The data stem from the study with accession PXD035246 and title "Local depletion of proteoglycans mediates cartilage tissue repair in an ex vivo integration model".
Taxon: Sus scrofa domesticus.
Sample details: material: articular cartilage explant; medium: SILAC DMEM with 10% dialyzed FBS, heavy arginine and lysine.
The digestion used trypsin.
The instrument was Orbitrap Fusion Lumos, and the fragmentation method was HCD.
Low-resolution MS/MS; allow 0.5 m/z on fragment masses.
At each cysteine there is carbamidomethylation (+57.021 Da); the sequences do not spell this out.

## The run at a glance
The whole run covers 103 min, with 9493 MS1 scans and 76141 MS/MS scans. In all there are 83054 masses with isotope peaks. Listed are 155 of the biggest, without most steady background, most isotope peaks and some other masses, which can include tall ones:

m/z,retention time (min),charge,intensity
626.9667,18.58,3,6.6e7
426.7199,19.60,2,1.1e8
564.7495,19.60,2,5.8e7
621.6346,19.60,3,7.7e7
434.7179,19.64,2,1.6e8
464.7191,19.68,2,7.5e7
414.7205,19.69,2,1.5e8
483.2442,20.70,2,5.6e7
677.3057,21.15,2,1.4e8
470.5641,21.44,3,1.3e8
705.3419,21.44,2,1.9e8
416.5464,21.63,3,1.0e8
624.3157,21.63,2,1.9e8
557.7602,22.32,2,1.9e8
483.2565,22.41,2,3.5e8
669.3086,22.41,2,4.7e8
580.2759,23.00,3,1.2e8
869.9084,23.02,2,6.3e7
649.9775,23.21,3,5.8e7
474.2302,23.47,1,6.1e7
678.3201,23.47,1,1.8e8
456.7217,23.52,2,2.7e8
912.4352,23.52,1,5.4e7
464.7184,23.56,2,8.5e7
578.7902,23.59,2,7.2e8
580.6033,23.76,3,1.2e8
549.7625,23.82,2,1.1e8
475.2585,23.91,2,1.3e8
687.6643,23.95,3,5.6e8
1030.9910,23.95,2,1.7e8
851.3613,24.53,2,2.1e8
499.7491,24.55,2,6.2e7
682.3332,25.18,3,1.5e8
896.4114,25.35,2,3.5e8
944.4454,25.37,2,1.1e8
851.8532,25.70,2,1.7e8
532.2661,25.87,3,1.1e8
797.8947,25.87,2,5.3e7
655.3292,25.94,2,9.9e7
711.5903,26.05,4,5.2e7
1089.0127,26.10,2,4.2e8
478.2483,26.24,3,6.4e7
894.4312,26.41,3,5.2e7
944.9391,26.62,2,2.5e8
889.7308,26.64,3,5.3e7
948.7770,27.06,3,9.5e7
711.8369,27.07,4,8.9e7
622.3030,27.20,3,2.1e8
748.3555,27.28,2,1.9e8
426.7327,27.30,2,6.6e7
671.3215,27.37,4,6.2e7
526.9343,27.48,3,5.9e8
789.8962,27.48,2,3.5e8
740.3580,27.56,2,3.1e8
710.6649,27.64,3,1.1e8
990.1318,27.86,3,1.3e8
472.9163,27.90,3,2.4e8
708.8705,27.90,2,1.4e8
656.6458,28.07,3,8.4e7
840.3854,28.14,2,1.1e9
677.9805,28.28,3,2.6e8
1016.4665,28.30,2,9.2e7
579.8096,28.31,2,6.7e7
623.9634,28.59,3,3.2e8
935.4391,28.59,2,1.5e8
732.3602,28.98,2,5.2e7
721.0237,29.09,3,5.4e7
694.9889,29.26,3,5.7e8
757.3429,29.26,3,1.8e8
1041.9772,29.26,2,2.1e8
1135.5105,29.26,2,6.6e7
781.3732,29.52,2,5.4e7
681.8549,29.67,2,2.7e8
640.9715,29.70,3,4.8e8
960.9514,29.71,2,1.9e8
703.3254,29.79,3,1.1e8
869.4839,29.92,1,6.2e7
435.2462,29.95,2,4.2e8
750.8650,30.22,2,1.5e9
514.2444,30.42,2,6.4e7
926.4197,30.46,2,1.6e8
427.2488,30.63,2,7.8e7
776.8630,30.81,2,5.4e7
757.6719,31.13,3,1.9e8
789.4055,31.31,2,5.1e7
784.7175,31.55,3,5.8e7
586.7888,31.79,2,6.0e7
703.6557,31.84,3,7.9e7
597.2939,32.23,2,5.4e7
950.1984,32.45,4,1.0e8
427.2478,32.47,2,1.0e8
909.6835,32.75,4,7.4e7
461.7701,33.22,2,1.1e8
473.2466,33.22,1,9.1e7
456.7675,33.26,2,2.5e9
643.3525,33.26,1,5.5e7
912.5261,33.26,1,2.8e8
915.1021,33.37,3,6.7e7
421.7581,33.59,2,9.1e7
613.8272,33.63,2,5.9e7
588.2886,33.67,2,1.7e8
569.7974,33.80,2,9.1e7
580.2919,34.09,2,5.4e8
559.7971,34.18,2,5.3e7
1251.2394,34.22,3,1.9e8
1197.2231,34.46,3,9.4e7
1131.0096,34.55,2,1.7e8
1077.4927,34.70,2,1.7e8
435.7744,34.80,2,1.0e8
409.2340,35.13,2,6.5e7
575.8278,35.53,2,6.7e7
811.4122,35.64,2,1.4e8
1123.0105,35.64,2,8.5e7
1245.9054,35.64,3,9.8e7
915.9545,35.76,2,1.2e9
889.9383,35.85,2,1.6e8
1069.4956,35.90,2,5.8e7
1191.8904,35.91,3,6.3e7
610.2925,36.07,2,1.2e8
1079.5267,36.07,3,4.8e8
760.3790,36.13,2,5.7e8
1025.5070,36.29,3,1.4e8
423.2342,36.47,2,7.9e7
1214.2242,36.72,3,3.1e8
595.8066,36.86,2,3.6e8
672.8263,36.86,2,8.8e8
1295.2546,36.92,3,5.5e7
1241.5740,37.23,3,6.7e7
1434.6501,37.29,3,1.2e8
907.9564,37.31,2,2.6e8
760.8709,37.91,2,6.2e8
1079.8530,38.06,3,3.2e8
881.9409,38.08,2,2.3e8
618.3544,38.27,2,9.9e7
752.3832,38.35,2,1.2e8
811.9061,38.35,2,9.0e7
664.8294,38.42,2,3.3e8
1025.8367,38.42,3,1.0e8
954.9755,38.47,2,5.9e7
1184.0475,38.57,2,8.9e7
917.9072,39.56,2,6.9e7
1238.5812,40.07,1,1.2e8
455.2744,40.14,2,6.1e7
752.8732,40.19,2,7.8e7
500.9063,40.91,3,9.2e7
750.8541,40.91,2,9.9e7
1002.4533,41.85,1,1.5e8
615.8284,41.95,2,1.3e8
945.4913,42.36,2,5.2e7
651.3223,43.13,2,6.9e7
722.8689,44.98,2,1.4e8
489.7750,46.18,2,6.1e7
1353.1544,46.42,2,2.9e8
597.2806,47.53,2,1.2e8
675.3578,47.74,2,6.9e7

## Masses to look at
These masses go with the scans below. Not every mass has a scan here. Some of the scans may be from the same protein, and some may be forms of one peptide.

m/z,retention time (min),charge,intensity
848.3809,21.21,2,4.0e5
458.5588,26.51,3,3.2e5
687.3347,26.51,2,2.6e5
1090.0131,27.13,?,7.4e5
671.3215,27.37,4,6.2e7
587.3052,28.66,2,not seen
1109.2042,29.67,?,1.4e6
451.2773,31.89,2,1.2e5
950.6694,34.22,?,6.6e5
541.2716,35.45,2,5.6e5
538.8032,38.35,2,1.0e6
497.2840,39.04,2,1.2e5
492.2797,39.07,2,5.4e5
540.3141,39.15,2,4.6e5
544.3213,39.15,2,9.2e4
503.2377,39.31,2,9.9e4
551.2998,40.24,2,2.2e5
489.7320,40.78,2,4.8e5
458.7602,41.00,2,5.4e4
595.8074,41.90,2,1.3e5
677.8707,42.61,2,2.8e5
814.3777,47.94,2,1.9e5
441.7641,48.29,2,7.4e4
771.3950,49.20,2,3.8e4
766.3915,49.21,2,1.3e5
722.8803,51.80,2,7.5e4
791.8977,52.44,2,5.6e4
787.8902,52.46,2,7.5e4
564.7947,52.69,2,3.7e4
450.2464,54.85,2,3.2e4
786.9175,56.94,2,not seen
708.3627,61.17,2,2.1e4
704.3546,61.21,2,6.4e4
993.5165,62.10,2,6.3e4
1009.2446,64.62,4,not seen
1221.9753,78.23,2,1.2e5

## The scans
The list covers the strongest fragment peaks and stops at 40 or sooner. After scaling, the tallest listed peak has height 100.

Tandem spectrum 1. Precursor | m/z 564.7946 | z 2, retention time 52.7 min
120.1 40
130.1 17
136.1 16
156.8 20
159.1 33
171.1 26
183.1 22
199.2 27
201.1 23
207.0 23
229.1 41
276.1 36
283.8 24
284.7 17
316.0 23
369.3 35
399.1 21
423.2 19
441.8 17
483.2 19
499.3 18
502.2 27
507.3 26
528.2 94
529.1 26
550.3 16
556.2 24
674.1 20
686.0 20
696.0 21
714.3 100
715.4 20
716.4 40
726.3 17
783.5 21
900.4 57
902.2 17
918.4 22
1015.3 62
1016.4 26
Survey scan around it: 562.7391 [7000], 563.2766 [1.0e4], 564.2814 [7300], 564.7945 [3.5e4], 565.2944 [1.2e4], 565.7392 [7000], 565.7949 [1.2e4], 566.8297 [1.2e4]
Putative IDs: {"IDSVWPFEK[+8.0142]": "99%"}
Annotation: [(714.3, "y5"), (528.2, "y4"), (1015.3, "y8"), (900.4, "y7"), (229.1, "b2"), (120.1, "imm(F)"), (159.1, "imm(W)"), (529.1, "y4 iso1"), (1016.4, "y8 iso1"), (316.0, "b3"), (201.1, "a2"), (715.4, "y5 iso1"), (499.3, "y8-H2O++")]

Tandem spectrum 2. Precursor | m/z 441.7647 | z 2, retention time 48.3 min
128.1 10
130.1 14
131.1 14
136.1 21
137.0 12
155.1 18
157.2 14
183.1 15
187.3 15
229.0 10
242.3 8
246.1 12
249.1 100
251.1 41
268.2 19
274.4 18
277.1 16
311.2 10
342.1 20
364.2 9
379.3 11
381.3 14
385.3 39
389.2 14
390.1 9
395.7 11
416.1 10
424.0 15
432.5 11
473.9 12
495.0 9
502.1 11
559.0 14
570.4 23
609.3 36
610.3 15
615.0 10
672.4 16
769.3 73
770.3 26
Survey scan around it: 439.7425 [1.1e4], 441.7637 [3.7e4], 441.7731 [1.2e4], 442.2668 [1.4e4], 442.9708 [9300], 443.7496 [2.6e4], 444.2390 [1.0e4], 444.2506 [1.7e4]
Putative IDs: {"ICLDILK[+8.0142]": "50%", "LCLDLLK[+8.0142]": "50%"}
Annotation, assuming the first: [(249.1, "y4++"), (769.3, "y6"), (385.3, "y6++"), (609.3, "y5"), (770.3, "y6 iso1"), (268.2, "y2"), (155.1, "y1"), (610.3, "y5 iso1"), (381.3, "y3"), (246.1, "a2"), (502.1, "b4"), (364.2, "y3-NH3")]

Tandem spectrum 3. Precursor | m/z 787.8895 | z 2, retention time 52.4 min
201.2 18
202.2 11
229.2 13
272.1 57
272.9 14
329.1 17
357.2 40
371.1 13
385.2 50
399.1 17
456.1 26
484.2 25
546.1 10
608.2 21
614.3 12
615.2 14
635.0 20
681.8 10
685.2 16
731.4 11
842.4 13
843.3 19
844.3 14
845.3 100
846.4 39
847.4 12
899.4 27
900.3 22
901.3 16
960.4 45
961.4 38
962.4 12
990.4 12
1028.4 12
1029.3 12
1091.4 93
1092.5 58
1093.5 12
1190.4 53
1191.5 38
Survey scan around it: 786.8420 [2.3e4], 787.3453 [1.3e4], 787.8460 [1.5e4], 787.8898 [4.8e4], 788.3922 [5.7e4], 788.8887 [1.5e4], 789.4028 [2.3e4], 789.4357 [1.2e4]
Putative IDs: {"GVDIVMDPLGGSDTAK": "90%"}
Annotation: [(845.3, "y9"), (1091.4, "y11"), (1092.5, "y11 iso1"), (272.1, "b3"), (1190.4, "y12"), (385.2, "b4"), (960.4, "y10"), (846.4, "y9 iso1"), (1191.5, "y12 iso1"), (456.1, "a5"), (484.2, "b5"), (615.2, "b6"), (546.1, "y11++")]

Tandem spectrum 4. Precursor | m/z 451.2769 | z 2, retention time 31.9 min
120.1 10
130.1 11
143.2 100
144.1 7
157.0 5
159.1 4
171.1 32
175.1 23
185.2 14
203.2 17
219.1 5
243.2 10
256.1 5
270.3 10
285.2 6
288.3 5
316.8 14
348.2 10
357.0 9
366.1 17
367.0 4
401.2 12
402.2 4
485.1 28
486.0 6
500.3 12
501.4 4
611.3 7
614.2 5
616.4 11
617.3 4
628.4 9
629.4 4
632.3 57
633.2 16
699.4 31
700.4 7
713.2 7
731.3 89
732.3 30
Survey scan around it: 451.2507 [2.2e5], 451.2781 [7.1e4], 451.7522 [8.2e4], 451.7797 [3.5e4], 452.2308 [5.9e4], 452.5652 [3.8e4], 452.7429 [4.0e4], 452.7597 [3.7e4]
Putative IDs: {"TTAQVLIR": "99%"}
Annotation: [(699.4, "y6"), (175.1, "y1 or a2"), (203.2, "b2"), (185.2, "b2-H2O"), (500.3, "y4"), (401.2, "y3"), (270.3, "y2-H2O"), (628.4, "y5"), (700.4, "y6 iso1"), (611.3, "y5-NH3"), (157.0, "y1-H2O"), (256.1, "b3-H2O"), (288.3, "y2"), (629.4, "y5 iso1")]

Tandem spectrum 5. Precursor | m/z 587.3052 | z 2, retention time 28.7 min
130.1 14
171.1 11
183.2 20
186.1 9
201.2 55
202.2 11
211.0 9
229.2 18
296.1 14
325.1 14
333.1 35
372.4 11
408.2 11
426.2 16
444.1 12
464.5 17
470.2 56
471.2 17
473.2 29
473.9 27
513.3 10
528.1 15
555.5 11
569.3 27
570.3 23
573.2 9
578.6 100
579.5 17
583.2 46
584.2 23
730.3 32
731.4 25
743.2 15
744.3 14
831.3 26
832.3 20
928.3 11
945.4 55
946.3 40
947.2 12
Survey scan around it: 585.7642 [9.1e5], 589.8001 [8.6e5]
Putative IDs: {"EVNTFIHGTR": "99%"}
Annotation: [(578.6, "parent-H2O++"), (470.2, "y4"), (201.2, "a2"), (945.4, "y8"), (583.2, "y5"), (946.3, "y8 iso1"), (333.1, "y3"), (730.3, "y6"), (473.2, "y8++"), (831.3, "y7"), (584.2, "y5 iso1"), (229.2, "b2"), (471.2, "y4 iso1"), (426.2, "b4-H2O"), (325.1, "b3-H2O"), (444.1, "b4"), (211.0, "b2-H2O"), (573.2, "b5-H2O")]

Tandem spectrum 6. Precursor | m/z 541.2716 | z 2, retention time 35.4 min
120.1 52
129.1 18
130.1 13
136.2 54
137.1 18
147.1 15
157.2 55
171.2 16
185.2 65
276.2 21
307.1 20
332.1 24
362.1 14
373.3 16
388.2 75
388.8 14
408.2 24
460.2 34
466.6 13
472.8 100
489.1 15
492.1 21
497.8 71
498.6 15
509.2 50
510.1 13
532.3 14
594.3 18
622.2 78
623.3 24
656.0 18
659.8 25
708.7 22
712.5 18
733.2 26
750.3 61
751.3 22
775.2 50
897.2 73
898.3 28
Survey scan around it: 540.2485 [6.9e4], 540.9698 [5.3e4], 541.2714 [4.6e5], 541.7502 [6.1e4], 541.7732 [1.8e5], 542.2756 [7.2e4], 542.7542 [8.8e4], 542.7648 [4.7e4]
Putative IDs: {"SPFQITTCK": "99%"}
Annotation: [(622.2, "y5"), (897.2, "y7"), (497.8, "y8++"), (185.2, "b2"), (750.3, "y6"), (157.2, "a2"), (120.1, "imm(F)"), (509.2, "y4"), (775.2, "b7"), (460.2, "b4"), (898.3, "y7 iso1"), (733.2, "y6-NH3"), (408.2, "y3"), (332.1, "b3"), (623.3, "y5 iso1"), (751.3, "y6 iso1"), (492.1, "y4-NH3"), (307.1, "y2"), (129.1, "y1-H2O"), (147.1, "y1"), (532.3, "parent-H2O++"), (510.1, "y4 iso1")]

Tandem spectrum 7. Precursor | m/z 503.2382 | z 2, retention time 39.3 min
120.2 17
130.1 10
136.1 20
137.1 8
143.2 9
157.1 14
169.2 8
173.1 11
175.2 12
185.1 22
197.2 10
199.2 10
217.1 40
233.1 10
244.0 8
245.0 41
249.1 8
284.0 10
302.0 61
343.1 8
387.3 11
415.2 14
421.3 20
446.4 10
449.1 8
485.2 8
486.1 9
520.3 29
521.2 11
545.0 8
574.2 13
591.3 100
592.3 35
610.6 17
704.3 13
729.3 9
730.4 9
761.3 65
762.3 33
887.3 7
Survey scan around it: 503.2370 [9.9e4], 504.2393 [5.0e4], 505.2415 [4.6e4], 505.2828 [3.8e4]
Putative IDs: {"DEGLAVMDR": "99%"}
Annotation: [(591.3, "y5"), (761.3, "y7"), (302.0, "b3"), (245.0, "b2"), (217.1, "a2"), (592.3, "y5 iso1"), (762.3, "y7 iso1"), (520.3, "y4"), (421.3, "y3"), (157.1, "y1-H2O"), (415.2, "b4"), (574.2, "y5-NH3"), (704.3, "y6"), (175.2, "y1"), (521.2, "y4 iso1"), (284.0, "b3-H2O"), (486.1, "b5")]

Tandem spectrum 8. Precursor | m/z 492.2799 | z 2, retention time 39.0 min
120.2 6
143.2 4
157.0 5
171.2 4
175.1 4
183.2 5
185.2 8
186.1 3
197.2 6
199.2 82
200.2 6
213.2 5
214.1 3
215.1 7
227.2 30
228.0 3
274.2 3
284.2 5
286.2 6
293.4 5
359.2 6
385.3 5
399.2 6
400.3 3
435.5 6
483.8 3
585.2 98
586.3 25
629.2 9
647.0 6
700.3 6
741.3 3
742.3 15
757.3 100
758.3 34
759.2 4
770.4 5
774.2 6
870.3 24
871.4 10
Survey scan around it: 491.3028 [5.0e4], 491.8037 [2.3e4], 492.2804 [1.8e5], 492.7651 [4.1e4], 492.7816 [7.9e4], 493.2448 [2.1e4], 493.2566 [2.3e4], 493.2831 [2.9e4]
Putative IDs: {"ILGDPEALR": "99%"}
Annotation: [(757.3, "y7"), (585.2, "y5"), (199.2, "a2"), (758.3, "y7 iso1"), (227.2, "b2"), (586.3, "y5 iso1"), (870.3, "y8"), (871.4, "y8 iso1"), (399.2, "b4"), (700.3, "y6"), (359.2, "y3"), (284.2, "b3"), (157.0, "y1-H2O"), (175.1, "y1")]

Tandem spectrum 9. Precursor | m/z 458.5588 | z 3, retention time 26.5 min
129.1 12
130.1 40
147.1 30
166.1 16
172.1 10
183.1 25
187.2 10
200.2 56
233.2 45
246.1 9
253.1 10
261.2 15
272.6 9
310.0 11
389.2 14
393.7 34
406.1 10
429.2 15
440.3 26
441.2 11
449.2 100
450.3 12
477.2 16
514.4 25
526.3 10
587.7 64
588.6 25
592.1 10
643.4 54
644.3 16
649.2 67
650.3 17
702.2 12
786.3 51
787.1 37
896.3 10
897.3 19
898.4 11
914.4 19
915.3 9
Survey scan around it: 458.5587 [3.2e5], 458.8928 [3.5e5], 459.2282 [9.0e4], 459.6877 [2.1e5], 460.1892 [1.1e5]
Putative IDs: {"AQFIQHGDACVK": "99%"}
Annotation: [(449.2, "b8++"), (649.2, "y6"), (587.7, "y10++"), (200.2, "b2"), (786.3, "y7"), (393.7, "y7++"), (147.1, "y1"), (440.3, "b8-H2O++"), (514.4, "y9++"), (183.1, "b2-NH3"), (897.3, "b8 or y8-NH3"), (914.4, "y8"), (650.3, "y6 iso1"), (477.2, "y4"), (389.2, "y3-NH3"), (129.1, "y1-H2O"), (406.1, "y3"), (592.1, "y5"), (172.1, "a2"), (246.1, "y2"), (915.3, "y8 iso1")]

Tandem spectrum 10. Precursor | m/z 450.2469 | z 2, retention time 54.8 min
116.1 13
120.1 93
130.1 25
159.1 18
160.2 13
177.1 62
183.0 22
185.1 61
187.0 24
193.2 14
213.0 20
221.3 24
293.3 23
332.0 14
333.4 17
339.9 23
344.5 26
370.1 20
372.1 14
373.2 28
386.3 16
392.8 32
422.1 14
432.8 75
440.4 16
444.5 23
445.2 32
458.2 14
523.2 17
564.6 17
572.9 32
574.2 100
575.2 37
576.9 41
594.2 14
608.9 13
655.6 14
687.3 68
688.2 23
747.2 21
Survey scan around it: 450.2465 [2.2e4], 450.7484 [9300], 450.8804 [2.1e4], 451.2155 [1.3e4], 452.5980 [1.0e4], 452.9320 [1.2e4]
Putative IDs: {"DPLELFR[+10.0083]": "99%"}
Annotation: [(574.2, "y4"), (120.1, "imm(F)"), (687.3, "y5"), (185.1, "y1"), (575.2, "y4 iso1"), (392.8, "y6++"), (445.2, "y3"), (688.2, "y5 iso1"), (213.0, "b2"), (332.0, "y2")]

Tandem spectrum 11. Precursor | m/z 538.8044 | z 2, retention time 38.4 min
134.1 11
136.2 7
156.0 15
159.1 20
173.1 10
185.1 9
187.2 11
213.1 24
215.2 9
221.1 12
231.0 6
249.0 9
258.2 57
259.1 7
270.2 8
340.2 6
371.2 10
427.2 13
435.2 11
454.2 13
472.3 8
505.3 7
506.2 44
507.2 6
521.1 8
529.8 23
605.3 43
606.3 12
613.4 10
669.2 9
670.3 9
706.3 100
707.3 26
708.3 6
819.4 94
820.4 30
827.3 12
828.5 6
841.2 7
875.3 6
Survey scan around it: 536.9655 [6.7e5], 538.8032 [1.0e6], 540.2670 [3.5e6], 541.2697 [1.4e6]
Putative IDs: {"TGVLTVASYR[+10.0083]": "99%"}
Annotation: [(706.3, "y6"), (819.4, "y7"), (258.2, "b3"), (506.2, "y4"), (605.3, "y5"), (820.4, "y7 iso1"), (707.3, "y6 iso1"), (529.8, "parent-H2O++"), (159.1, "b2"), (454.2, "b5-H2O"), (606.3, "y5 iso1"), (435.2, "y3"), (371.2, "b4"), (185.1, "y1"), (472.3, "b5"), (136.2, "imm(Y)"), (507.2, "y4 iso1")]

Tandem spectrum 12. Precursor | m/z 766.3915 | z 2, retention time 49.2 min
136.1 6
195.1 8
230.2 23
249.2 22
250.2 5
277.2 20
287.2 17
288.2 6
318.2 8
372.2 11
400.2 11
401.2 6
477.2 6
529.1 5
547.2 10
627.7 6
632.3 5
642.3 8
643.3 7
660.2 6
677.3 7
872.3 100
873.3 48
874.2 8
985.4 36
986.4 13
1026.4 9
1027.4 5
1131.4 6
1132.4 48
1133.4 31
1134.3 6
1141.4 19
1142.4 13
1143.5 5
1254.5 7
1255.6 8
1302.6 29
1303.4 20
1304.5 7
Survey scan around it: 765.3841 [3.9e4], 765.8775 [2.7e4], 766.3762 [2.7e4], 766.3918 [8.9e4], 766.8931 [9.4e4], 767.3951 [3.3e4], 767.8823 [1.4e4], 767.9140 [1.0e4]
Putative IDs: {"TQGLFLPEDENLR": "99%"}
Annotation: [(872.3, "y7"), (1132.4, "y9"), (873.3, "y7 iso1"), (985.4, "y8"), (1133.4, "y9 iso1"), (1302.6, "y11"), (230.2, "b2"), (1303.4, "y11 iso1"), (287.2, "b3"), (986.4, "y8 iso1"), (372.2, "a4"), (400.2, "b4"), (547.2, "b5"), (642.3, "b6-H2O"), (660.2, "b6"), (632.3, "a6"), (529.1, "b5-H2O")]

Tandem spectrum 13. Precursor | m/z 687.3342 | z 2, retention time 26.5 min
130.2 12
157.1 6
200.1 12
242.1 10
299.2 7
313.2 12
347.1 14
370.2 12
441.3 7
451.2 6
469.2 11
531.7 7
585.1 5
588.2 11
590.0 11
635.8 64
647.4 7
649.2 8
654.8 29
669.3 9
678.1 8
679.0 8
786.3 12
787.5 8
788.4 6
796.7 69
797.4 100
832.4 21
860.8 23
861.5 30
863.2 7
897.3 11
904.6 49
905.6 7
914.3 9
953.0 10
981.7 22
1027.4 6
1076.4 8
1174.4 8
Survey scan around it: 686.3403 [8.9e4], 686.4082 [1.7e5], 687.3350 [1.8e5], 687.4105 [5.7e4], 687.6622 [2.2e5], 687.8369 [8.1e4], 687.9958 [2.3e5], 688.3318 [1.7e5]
The same neutral mass as scan 9, in a different charge state and at about the same time. Recurring here: scan 9's b2, y6, y7 and y8.
Putative IDs: {"AQFIQHGDACVK": "90%"}
Annotation: [(347.1, "b3"), (786.3, "y7"), (200.1, "b2"), (588.2, "b5"), (897.3, "b8 or y8-NH3"), (914.3, "y8"), (678.1, "parent-H2O++"), (1174.4, "y10"), (649.2, "y6"), (1027.4, "y9")]

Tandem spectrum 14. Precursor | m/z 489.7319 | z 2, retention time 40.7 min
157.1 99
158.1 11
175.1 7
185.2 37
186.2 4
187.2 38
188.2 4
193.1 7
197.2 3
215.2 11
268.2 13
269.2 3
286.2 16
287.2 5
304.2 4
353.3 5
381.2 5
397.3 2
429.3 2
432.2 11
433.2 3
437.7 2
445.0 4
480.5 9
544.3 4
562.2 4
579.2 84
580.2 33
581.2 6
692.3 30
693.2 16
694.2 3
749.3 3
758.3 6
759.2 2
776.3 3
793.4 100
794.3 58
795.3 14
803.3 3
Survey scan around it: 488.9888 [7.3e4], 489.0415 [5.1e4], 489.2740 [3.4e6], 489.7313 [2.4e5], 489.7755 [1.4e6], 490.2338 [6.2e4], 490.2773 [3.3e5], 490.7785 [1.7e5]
Putative IDs: {"GVEM[+15.9949]ELER": "99%"}
Annotation: [(157.1, "b2"), (286.2, "b3"), (268.2, "b3-H2O"), (480.5, "parent-H2O++"), (175.1, "y1"), (562.2, "b5"), (304.2, "y2"), (544.3, "b5-H2O"), (433.2, "b4")]

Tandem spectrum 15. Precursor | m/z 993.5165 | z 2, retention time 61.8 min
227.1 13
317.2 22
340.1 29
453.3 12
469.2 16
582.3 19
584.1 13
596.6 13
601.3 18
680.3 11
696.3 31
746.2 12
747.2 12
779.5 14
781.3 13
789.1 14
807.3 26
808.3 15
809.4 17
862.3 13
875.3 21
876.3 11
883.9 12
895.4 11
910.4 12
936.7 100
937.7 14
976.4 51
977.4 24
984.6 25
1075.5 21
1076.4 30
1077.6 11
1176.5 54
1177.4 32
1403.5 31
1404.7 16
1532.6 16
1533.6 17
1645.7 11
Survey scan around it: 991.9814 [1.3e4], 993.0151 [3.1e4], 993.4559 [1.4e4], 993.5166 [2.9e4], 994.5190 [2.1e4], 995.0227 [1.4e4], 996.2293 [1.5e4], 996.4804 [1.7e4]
Putative IDs: {"IPELENLTVTEAGWDGLK selected as M+1": "99%"}
Annotation: [(936.7, "y17++"), (1176.5, "y11"), (976.4, "y9"), (1177.4, "y11 iso1"), (1403.5, "y13"), (696.3, "b6"), (340.1, "b3"), (977.4, "y9 iso1"), (317.2, "y3"), (875.3, "y8"), (1075.5, "y10"), (582.3, "b5"), (601.3, "y5-NH3"), (1533.6, "y14 iso1"), (809.4, "b7"), (1532.6, "y14"), (781.3, "a7"), (910.4, "b8"), (746.2, "y7"), (453.3, "b4"), (876.3, "y8 iso1"), (1645.7, "y15")]

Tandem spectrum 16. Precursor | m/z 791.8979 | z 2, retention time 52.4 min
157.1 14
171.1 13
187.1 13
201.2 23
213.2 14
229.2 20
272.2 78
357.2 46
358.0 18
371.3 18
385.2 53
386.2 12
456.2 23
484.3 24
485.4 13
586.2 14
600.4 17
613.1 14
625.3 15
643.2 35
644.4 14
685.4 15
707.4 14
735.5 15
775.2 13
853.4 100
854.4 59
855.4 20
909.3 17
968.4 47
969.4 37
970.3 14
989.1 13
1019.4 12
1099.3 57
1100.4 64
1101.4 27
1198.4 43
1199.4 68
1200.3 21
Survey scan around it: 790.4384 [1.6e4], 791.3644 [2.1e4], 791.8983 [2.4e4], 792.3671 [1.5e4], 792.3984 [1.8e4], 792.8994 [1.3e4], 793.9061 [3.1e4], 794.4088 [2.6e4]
Against scan 3, the neutral mass is about 8.02 Da heavier. Shared peaks include that scan's b3, b4 and b5. Moved by the same mass: scan 3's y9 to 853.4, y10 to 968.4, y11 to 1099.3, y12 to 1198.4.
Putative IDs: {"GVDIVMDPLGGSDTAK[+8.0142]": "99%"}
Annotation: [(853.4, "y9"), (272.2, "b3"), (854.4, "y9 iso1"), (1099.3, "y11"), (385.2, "b4"), (968.4, "y10"), (357.2, "a4"), (1198.4, "y12"), (969.4, "y10 iso1"), (643.2, "y7"), (484.3, "b5"), (456.2, "a5"), (625.3, "y7-H2O"), (586.2, "y6"), (157.1, "b2"), (644.4, "y7 iso1"), (386.2, "b4 iso1")]

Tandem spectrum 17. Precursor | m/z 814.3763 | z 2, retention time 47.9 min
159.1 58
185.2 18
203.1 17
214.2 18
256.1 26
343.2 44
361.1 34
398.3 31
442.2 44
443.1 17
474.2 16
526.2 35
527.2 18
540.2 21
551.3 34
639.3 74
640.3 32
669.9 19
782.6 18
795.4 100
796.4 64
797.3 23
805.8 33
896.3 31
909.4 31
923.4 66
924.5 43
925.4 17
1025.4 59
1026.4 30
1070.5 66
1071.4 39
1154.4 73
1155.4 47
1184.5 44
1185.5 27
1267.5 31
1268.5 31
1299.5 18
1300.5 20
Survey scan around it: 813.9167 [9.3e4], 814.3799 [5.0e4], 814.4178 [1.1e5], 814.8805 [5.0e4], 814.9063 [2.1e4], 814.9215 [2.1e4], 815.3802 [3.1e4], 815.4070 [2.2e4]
Putative IDs: {"SSWLEEDDDPVVAR[+10.0083]": "99%"}
Annotation: [(1154.4, "y10"), (1025.4, "y9"), (159.1, "imm(W)"), (1155.4, "y10 iso1"), (361.1, "b3"), (551.3, "y5"), (1268.5, "y11 iso1"), (1267.5, "y11"), (896.3, "y8"), (1026.4, "y9 iso1"), (256.1, "y2"), (185.2, "y1"), (474.2, "b4")]

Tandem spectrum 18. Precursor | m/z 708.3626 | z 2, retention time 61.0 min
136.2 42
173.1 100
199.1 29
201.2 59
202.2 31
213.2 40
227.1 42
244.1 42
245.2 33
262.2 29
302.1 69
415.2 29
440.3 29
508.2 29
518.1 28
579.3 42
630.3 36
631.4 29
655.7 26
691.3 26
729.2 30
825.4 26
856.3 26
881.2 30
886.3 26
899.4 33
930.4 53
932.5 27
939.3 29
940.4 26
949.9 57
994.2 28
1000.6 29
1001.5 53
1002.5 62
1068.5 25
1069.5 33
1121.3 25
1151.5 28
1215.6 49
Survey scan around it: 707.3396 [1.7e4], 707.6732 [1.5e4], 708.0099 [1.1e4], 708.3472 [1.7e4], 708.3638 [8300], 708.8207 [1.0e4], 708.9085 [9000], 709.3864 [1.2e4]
Putative IDs: {"GDELADSALEIFK[+8.0142]": "45%"}
Annotation: [(173.1, "b2"), (302.1, "b3 or y2"), (1001.5, "y9"), (930.4, "y8"), (415.2, "b4 or y3")]

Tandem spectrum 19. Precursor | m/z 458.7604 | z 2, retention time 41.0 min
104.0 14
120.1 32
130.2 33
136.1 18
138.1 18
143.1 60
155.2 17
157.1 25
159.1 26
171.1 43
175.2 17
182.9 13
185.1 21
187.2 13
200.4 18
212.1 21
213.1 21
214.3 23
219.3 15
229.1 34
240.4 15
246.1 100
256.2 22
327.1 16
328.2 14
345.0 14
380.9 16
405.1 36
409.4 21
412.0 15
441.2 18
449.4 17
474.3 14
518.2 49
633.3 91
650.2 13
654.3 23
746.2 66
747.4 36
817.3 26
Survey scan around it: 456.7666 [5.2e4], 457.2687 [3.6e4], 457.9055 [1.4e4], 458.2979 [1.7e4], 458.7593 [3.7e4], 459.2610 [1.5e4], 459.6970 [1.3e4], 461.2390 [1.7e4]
Putative IDs: {"VAIDLGYR[+10.0083]": "85%", "VALDETLR": "10%"}
Annotation, assuming the first: [(633.3, "y5"), (746.2, "y6"), (143.1, "a2"), (518.2, "y4"), (171.1, "b2"), (405.1, "y3"), (817.3, "y7"), (256.2, "a3"), (185.1, "y1"), (409.4, "y7++"), (136.1, "imm(Y)")]

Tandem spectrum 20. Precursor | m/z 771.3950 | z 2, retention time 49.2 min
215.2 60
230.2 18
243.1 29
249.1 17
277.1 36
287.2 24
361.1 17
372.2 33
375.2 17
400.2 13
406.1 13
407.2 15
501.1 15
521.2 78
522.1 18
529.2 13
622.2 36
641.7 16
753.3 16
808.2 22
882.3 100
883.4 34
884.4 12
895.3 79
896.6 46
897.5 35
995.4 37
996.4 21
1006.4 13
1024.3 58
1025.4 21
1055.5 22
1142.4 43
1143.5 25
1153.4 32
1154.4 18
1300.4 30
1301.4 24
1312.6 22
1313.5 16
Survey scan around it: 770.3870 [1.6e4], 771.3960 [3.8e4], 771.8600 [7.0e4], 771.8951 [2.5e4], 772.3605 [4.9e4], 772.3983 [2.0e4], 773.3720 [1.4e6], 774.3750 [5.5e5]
Against scan 12, the neutral mass is about 10.01 Da heavier. Shared peaks include that scan's b3 and b4. Moved by the same mass: scan 12's y7 to 882.3, y8 to 995.4, y9 to 1142.4, y11 to 1312.6.
Putative IDs: {"TQGLFLPEDENLR[+10.0083]": "75%"}
Annotation: [(882.3, "y7"), (1142.4, "y9"), (995.4, "y8"), (883.4, "y7 iso1"), (1143.5, "y9 iso1"), (287.2, "b3"), (1312.6, "y11"), (996.4, "y8 iso1"), (1313.5, "y11 iso1"), (529.2, "b5-H2O"), (400.2, "b4")]

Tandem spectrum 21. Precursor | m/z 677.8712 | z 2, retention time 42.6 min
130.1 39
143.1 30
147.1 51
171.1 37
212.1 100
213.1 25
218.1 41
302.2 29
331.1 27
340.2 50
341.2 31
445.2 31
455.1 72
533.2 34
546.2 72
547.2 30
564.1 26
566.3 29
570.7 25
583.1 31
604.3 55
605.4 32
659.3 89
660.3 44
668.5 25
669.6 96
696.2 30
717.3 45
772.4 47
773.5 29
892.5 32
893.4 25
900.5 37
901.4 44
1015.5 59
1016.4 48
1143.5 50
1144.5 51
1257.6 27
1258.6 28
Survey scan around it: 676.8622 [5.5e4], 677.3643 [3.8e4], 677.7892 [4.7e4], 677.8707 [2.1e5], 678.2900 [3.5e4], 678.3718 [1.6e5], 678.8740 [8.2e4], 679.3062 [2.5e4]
Putative IDs: {"PNQDQILTNLAK": "99%"}
Annotation: [(212.1, "b2"), (669.6, "parent-NH3++"), (659.3, "y6"), (455.1, "b4"), (546.2, "y5"), (1015.5, "y9"), (147.1, "y1"), (1143.5, "y10"), (340.2, "b3"), (1016.4, "y9 iso1"), (772.4, "y7"), (660.3, "y6 iso1"), (218.1, "y2"), (900.5, "y8"), (583.1, "b5"), (445.2, "y4"), (696.2, "b6"), (547.2, "y5 iso1"), (566.3, "b5-NH3"), (773.5, "y7 iso1"), (1257.6, "y11"), (331.1, "y3")]

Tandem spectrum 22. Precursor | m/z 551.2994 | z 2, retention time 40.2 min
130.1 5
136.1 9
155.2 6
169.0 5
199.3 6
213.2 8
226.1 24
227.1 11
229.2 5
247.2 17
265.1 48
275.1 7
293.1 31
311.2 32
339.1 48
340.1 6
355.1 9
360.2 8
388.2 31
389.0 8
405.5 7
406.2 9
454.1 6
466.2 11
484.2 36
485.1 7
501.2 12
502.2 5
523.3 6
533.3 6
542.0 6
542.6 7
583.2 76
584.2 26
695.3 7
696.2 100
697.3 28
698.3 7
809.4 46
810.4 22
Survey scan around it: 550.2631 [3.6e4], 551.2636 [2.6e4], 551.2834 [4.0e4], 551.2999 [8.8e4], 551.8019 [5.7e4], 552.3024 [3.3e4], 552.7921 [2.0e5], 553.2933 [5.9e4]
Putative IDs: {"EYILVEEAK[+8.0142]": "99%"}
Annotation: [(696.2, "y6"), (583.2, "y5"), (265.1, "a2"), (809.4, "y7"), (484.2, "y4"), (293.1, "b2"), (388.2, "b3-H2O"), (697.3, "y6 iso1"), (584.2, "y5 iso1"), (226.1, "y2"), (810.4, "y7 iso1"), (501.2, "b4-H2O"), (466.2, "y4-H2O"), (136.1, "imm(Y)"), (355.1, "y3"), (406.2, "b3"), (389.0, "b3-H2O iso1"), (485.1, "y4 iso1"), (275.1, "b2-H2O"), (155.2, "y1")]

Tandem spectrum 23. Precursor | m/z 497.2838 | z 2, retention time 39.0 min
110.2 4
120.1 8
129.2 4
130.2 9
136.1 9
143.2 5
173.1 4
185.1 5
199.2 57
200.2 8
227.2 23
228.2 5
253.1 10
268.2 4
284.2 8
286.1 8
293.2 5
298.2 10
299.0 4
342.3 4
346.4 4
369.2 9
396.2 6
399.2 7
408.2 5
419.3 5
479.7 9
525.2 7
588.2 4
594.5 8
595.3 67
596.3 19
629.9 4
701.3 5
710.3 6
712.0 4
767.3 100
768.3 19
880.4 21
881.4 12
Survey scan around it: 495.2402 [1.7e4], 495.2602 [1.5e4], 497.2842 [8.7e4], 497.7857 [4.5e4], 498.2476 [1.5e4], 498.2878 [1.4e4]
Compared with scan 8, the neutral mass is about 10.01 Da heavier. Recurring here: that scan's b2, b3 and b4. Shifted by that mass: that scan's y1 to 185.1, y3 to 369.2, y5 to 595.3, y6 to 710.3, y7 to 767.3.
Putative IDs: {"ILGDPEALR[+10.0083]": "99%"}
Annotation: [(767.3, "y7"), (595.3, "y5"), (199.2, "a2"), (227.2, "b2"), (880.4, "y8"), (768.3, "y7 iso1"), (596.3, "y5 iso1"), (881.4, "y8 iso1"), (298.2, "y2"), (369.2, "y3"), (284.2, "b3"), (399.2, "b4"), (710.3, "y6"), (185.1, "y1")]

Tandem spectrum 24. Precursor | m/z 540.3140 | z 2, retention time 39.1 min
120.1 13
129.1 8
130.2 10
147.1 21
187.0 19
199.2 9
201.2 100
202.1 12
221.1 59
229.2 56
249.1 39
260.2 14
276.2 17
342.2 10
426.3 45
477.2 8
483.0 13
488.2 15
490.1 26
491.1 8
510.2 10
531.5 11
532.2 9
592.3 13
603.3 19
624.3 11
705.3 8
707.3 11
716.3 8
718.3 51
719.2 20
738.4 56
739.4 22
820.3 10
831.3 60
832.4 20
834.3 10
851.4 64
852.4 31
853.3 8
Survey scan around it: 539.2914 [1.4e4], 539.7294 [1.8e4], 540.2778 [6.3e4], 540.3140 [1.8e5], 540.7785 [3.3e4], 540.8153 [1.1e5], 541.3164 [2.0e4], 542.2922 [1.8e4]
Putative IDs: {"DLLNNHILK": "99%"}
Annotation: [(201.2, "a2"), (851.4, "y7"), (738.4, "y6"), (229.2, "b2"), (426.3, "y7++"), (852.4, "y7 iso1"), (739.4, "y6 iso1"), (147.1, "y1"), (260.2, "y2"), (483.0, "y8++"), (531.5, "parent-H2O++"), (707.3, "b6"), (624.3, "y5"), (130.2, "y1-NH3"), (510.2, "y4"), (820.3, "b7"), (342.2, "b3"), (129.1, "y1-H2O")]

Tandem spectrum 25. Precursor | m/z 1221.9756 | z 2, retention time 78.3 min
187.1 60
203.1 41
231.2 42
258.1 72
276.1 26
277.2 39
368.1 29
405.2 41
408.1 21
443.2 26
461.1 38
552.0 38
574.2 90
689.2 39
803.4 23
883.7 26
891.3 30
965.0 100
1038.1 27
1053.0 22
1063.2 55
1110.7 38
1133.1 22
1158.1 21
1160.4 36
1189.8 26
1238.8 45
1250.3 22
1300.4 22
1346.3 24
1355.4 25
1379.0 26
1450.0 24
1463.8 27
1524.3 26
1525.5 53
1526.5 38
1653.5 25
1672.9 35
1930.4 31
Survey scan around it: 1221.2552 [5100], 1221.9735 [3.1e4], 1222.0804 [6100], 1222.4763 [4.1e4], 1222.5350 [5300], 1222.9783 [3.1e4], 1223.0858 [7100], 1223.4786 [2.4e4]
Putative IDs: {"VMETLDSDGDGECDFQEFMAF": "90%"}
Annotation: [(574.2, "b5"), (231.2, "b2"), (203.1, "a2"), (689.2, "b6"), (461.1, "b4"), (891.3, "b8"), (368.1, "y3"), (443.2, "b4-H2O"), (1524.3, "b14"), (1653.5, "b15-H2O")]

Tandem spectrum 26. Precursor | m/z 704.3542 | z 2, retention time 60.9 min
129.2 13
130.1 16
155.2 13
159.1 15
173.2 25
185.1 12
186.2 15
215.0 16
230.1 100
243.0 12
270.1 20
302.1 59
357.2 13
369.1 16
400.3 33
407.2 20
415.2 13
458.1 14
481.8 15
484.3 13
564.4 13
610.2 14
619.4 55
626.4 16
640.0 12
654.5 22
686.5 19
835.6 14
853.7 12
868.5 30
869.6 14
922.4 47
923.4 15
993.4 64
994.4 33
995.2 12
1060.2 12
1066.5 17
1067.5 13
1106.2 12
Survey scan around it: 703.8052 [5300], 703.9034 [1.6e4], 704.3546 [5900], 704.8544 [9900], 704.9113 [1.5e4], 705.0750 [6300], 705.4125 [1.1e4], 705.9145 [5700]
Putative IDs: {"GDELADSALEIFK": "90%"}
Annotation: [(993.4, "y9"), (302.1, "b3"), (922.4, "y8"), (994.4, "y9 iso1"), (173.2, "b2"), (407.2, "y3"), (130.1, "y1-NH3"), (923.4, "y8 iso1"), (458.1, "a5"), (129.2, "y1-H2O"), (415.2, "b4")]

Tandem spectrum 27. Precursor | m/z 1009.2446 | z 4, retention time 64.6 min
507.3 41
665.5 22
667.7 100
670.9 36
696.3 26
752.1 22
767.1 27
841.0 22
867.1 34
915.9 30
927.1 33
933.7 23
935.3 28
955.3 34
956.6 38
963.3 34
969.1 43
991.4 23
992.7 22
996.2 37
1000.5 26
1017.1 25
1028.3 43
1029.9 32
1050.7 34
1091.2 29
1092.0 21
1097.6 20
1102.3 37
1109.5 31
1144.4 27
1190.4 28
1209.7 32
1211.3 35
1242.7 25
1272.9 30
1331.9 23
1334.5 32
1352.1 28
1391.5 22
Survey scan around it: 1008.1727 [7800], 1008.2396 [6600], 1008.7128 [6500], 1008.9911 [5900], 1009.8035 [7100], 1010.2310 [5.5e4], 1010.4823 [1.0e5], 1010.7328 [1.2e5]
Putative IDs: no peptide assigned

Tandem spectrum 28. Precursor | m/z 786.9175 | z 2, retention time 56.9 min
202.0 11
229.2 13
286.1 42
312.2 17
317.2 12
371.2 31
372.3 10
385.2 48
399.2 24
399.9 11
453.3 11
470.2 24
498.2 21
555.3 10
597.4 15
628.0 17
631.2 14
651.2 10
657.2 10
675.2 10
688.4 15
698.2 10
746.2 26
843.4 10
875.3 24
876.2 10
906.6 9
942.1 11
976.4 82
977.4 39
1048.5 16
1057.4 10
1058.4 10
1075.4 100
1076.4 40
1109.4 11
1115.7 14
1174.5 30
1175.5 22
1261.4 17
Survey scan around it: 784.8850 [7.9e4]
Putative IDs: {"LGDLVVTEAGWDGLK": "99%"}
Annotation: [(1075.4, "y10"), (976.4, "y9"), (286.1, "b3"), (1076.4, "y10 iso1"), (977.4, "y9 iso1"), (371.2, "a4"), (1174.5, "y11"), (746.2, "y7"), (399.2, "b4"), (470.2, "a5"), (875.3, "y8"), (1175.5, "y11 iso1"), (498.2, "b5"), (597.4, "b6"), (317.2, "y3"), (698.2, "b7"), (1057.4, "y10-H2O"), (657.2, "y6-H2O"), (675.2, "y6"), (876.2, "y8 iso1")]

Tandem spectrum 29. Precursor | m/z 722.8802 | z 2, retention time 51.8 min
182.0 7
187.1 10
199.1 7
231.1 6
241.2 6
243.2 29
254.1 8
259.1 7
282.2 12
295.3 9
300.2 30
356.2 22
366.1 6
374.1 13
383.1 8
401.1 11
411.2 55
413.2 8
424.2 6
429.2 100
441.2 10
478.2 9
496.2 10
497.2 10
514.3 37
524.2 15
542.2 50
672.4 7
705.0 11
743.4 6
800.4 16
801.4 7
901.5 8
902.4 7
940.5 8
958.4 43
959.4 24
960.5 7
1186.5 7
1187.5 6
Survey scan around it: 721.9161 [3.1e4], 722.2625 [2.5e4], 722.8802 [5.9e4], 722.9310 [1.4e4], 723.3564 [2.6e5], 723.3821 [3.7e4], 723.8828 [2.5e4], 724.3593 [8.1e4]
Putative IDs: {"EEDIGTGAGLLEIK": "99%"}
Annotation: [(958.4, "y10"), (243.2, "y2-NH3"), (959.4, "y10 iso1"), (356.2, "b3-H2O"), (800.4, "y8"), (374.1, "b3"), (401.1, "y8++"), (901.5, "y9"), (940.5, "y10-H2O"), (1186.5, "y12"), (259.1, "b2"), (672.4, "y6"), (801.4, "y8 iso1"), (231.1, "a2"), (1187.5, "y12 iso1"), (241.2, "b2-H2O"), (743.4, "y7")]

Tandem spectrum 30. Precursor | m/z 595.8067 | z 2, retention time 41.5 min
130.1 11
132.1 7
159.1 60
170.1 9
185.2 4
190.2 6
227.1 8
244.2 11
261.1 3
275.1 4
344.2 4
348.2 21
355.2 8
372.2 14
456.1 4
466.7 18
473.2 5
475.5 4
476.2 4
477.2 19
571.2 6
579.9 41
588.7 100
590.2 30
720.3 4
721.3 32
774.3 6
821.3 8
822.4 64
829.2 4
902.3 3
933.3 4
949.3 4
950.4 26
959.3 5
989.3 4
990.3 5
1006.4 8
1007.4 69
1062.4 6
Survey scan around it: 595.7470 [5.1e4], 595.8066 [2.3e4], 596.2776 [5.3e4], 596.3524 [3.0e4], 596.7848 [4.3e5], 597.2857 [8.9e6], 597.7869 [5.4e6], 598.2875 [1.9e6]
Putative IDs: unknown

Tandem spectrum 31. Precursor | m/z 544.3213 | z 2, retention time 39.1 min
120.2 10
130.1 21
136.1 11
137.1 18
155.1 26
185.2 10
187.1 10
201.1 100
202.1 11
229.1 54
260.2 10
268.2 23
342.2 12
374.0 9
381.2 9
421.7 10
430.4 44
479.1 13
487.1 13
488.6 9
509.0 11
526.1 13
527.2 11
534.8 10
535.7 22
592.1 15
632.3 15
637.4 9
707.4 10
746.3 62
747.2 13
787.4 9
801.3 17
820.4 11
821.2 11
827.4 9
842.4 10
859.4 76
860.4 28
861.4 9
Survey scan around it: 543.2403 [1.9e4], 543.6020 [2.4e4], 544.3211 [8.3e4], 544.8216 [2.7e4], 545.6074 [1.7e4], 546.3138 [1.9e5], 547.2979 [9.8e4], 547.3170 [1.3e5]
Compared with scan 24, the neutral mass is about 8.01 Da heavier. The peaks in common include that scan's b2, b3, b6 and b7. Moved by the same mass: that scan's y1 to 155.1, y2 to 268.2, y5 to 632.3, y6 to 746.3, y7 to 859.4.
Putative IDs: {"DLLNNHILK[+8.0142]": "99%"}
Annotation: [(201.1, "a2"), (859.4, "y7"), (746.3, "y6"), (229.1, "b2"), (430.4, "y7++"), (860.4, "y7 iso1"), (155.1, "y1"), (268.2, "y2"), (137.1, "y1-H2O"), (632.3, "y5"), (747.2, "y6 iso1"), (342.2, "b3"), (820.4, "b7"), (707.4, "b6"), (381.2, "y3")]

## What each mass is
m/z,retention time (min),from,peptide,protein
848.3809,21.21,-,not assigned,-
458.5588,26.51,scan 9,AQFIQHGDACVK,C3
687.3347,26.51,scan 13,AQFIQHGDACVK,C3
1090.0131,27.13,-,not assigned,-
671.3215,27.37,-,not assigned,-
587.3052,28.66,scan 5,EVNTFIHGTR,ANG
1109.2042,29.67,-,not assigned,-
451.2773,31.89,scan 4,TTAQVLIR,AKR1B1
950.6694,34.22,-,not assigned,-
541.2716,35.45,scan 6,SPFQITTCK,ANG
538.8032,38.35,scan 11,TGVLTVASYR[+10.0083],P4HA2
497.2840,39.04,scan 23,ILGDPEALR[+10.0083],TGFBI
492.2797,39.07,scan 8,ILGDPEALR,TGFBI
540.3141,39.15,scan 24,DLLNNHILK,TGFBI
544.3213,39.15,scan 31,DLLNNHILK[+8.0142],TGFBI
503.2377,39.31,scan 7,DEGLAVMDR,ASPH
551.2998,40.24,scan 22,EYILVEEAK[+8.0142],P4HA2
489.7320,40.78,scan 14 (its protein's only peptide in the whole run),GVEM[+15.9949]ELER,BTF3L4 (rests on one peptide)
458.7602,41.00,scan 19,VAIDLGYR[+10.0083],AKR1B1
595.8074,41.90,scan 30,not assigned,-
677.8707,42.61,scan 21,PNQDQILTNLAK,Procollagen C-endopeptidase enhancer 1 (A0A8D1G8D9)
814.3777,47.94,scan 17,SSWLEEDDDPVVAR[+10.0083],P4HA2
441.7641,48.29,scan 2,ICLDILK[+8.0142] (I or L uncertain),UBC core domain-containing protein (A0A8D0T025)
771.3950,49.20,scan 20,TQGLFLPEDENLR[+10.0083] (uncertain),"ASPH, if the peptide is right"
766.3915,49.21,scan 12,TQGLFLPEDENLR,ASPH
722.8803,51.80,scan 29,EEDIGTGAGLLEIK,T-complex protein 1 subunit gamma (A0A480WDC3)
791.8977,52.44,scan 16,GVDIVMDPLGGSDTAK[+8.0142],VAT1
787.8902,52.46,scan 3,GVDIVMDPLGGSDTAK,VAT1
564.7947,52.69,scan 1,IDSVWPFEK[+8.0142],VAT1
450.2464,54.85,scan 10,DPLELFR[+10.0083],PSMD5
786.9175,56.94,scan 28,LGDLVVTEAGWDGLK,Tenascin (A0A8D1L6G9)
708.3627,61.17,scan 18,GDELADSALEIFK[+8.0142] (only a guess),"TGFBI, if the peptide is right"
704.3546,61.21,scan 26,GDELADSALEIFK,TGFBI
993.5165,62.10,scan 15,IPELENLTVTEAGWDGLK selected as M+1,Tenascin (A0A8D1L6G9)
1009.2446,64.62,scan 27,not assigned,-
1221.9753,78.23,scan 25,VMETLDSDGDGECDFQEFMAF,S100B

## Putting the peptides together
- Scans 1, 3 and 16: 2 peptides of Synaptic vesicle membrane protein VAT-1 homolog (VAT1, A0A8D0YLH0). These scans cover residues 263-278 and 365-373 of its 400 residues.
- Scans 4 and 19: 2 peptides of Aldo-keto reductase family 1 member B1 (AKR1B1, P80276). These scans cover residues 34-41 and 244-251 of its 316 residues.
- Scans 5 and 6: 2 peptides of Angiogenin (ANG, P31346). These scans cover residues 65-74 and 97-105 of its 147 residues.
- Scans 7 and 12: 2 peptides of Aspartyl/asparaginyl beta-hydroxylase (ASPH, A0A8D0UPP9). These scans cover residues 644-665 of its 803 residues. Scan 20 may belong here too.
- Scans 8, 23, 24, 26 and 31: 3 peptides of Transforming growth factor-beta-induced protein ig-h3 (TGFBI, O11780). These scans cover residues 296-313 and 643-655 of its 683 residues. Scan 18 may belong here too.
- Scans 11, 17 and 22: 3 peptides of procollagen-proline 4-dioxygenase (P4HA2, A0A4X1UT02). These scans cover residues 68-76, 393-402 and 406-419 of its 555 residues.
- Scans 15 and 28: 2 peptides of Tenascin (A0A8D1L6G9). These scans cover residues 1201-1218 and 1477-1491 of its 2146 residues.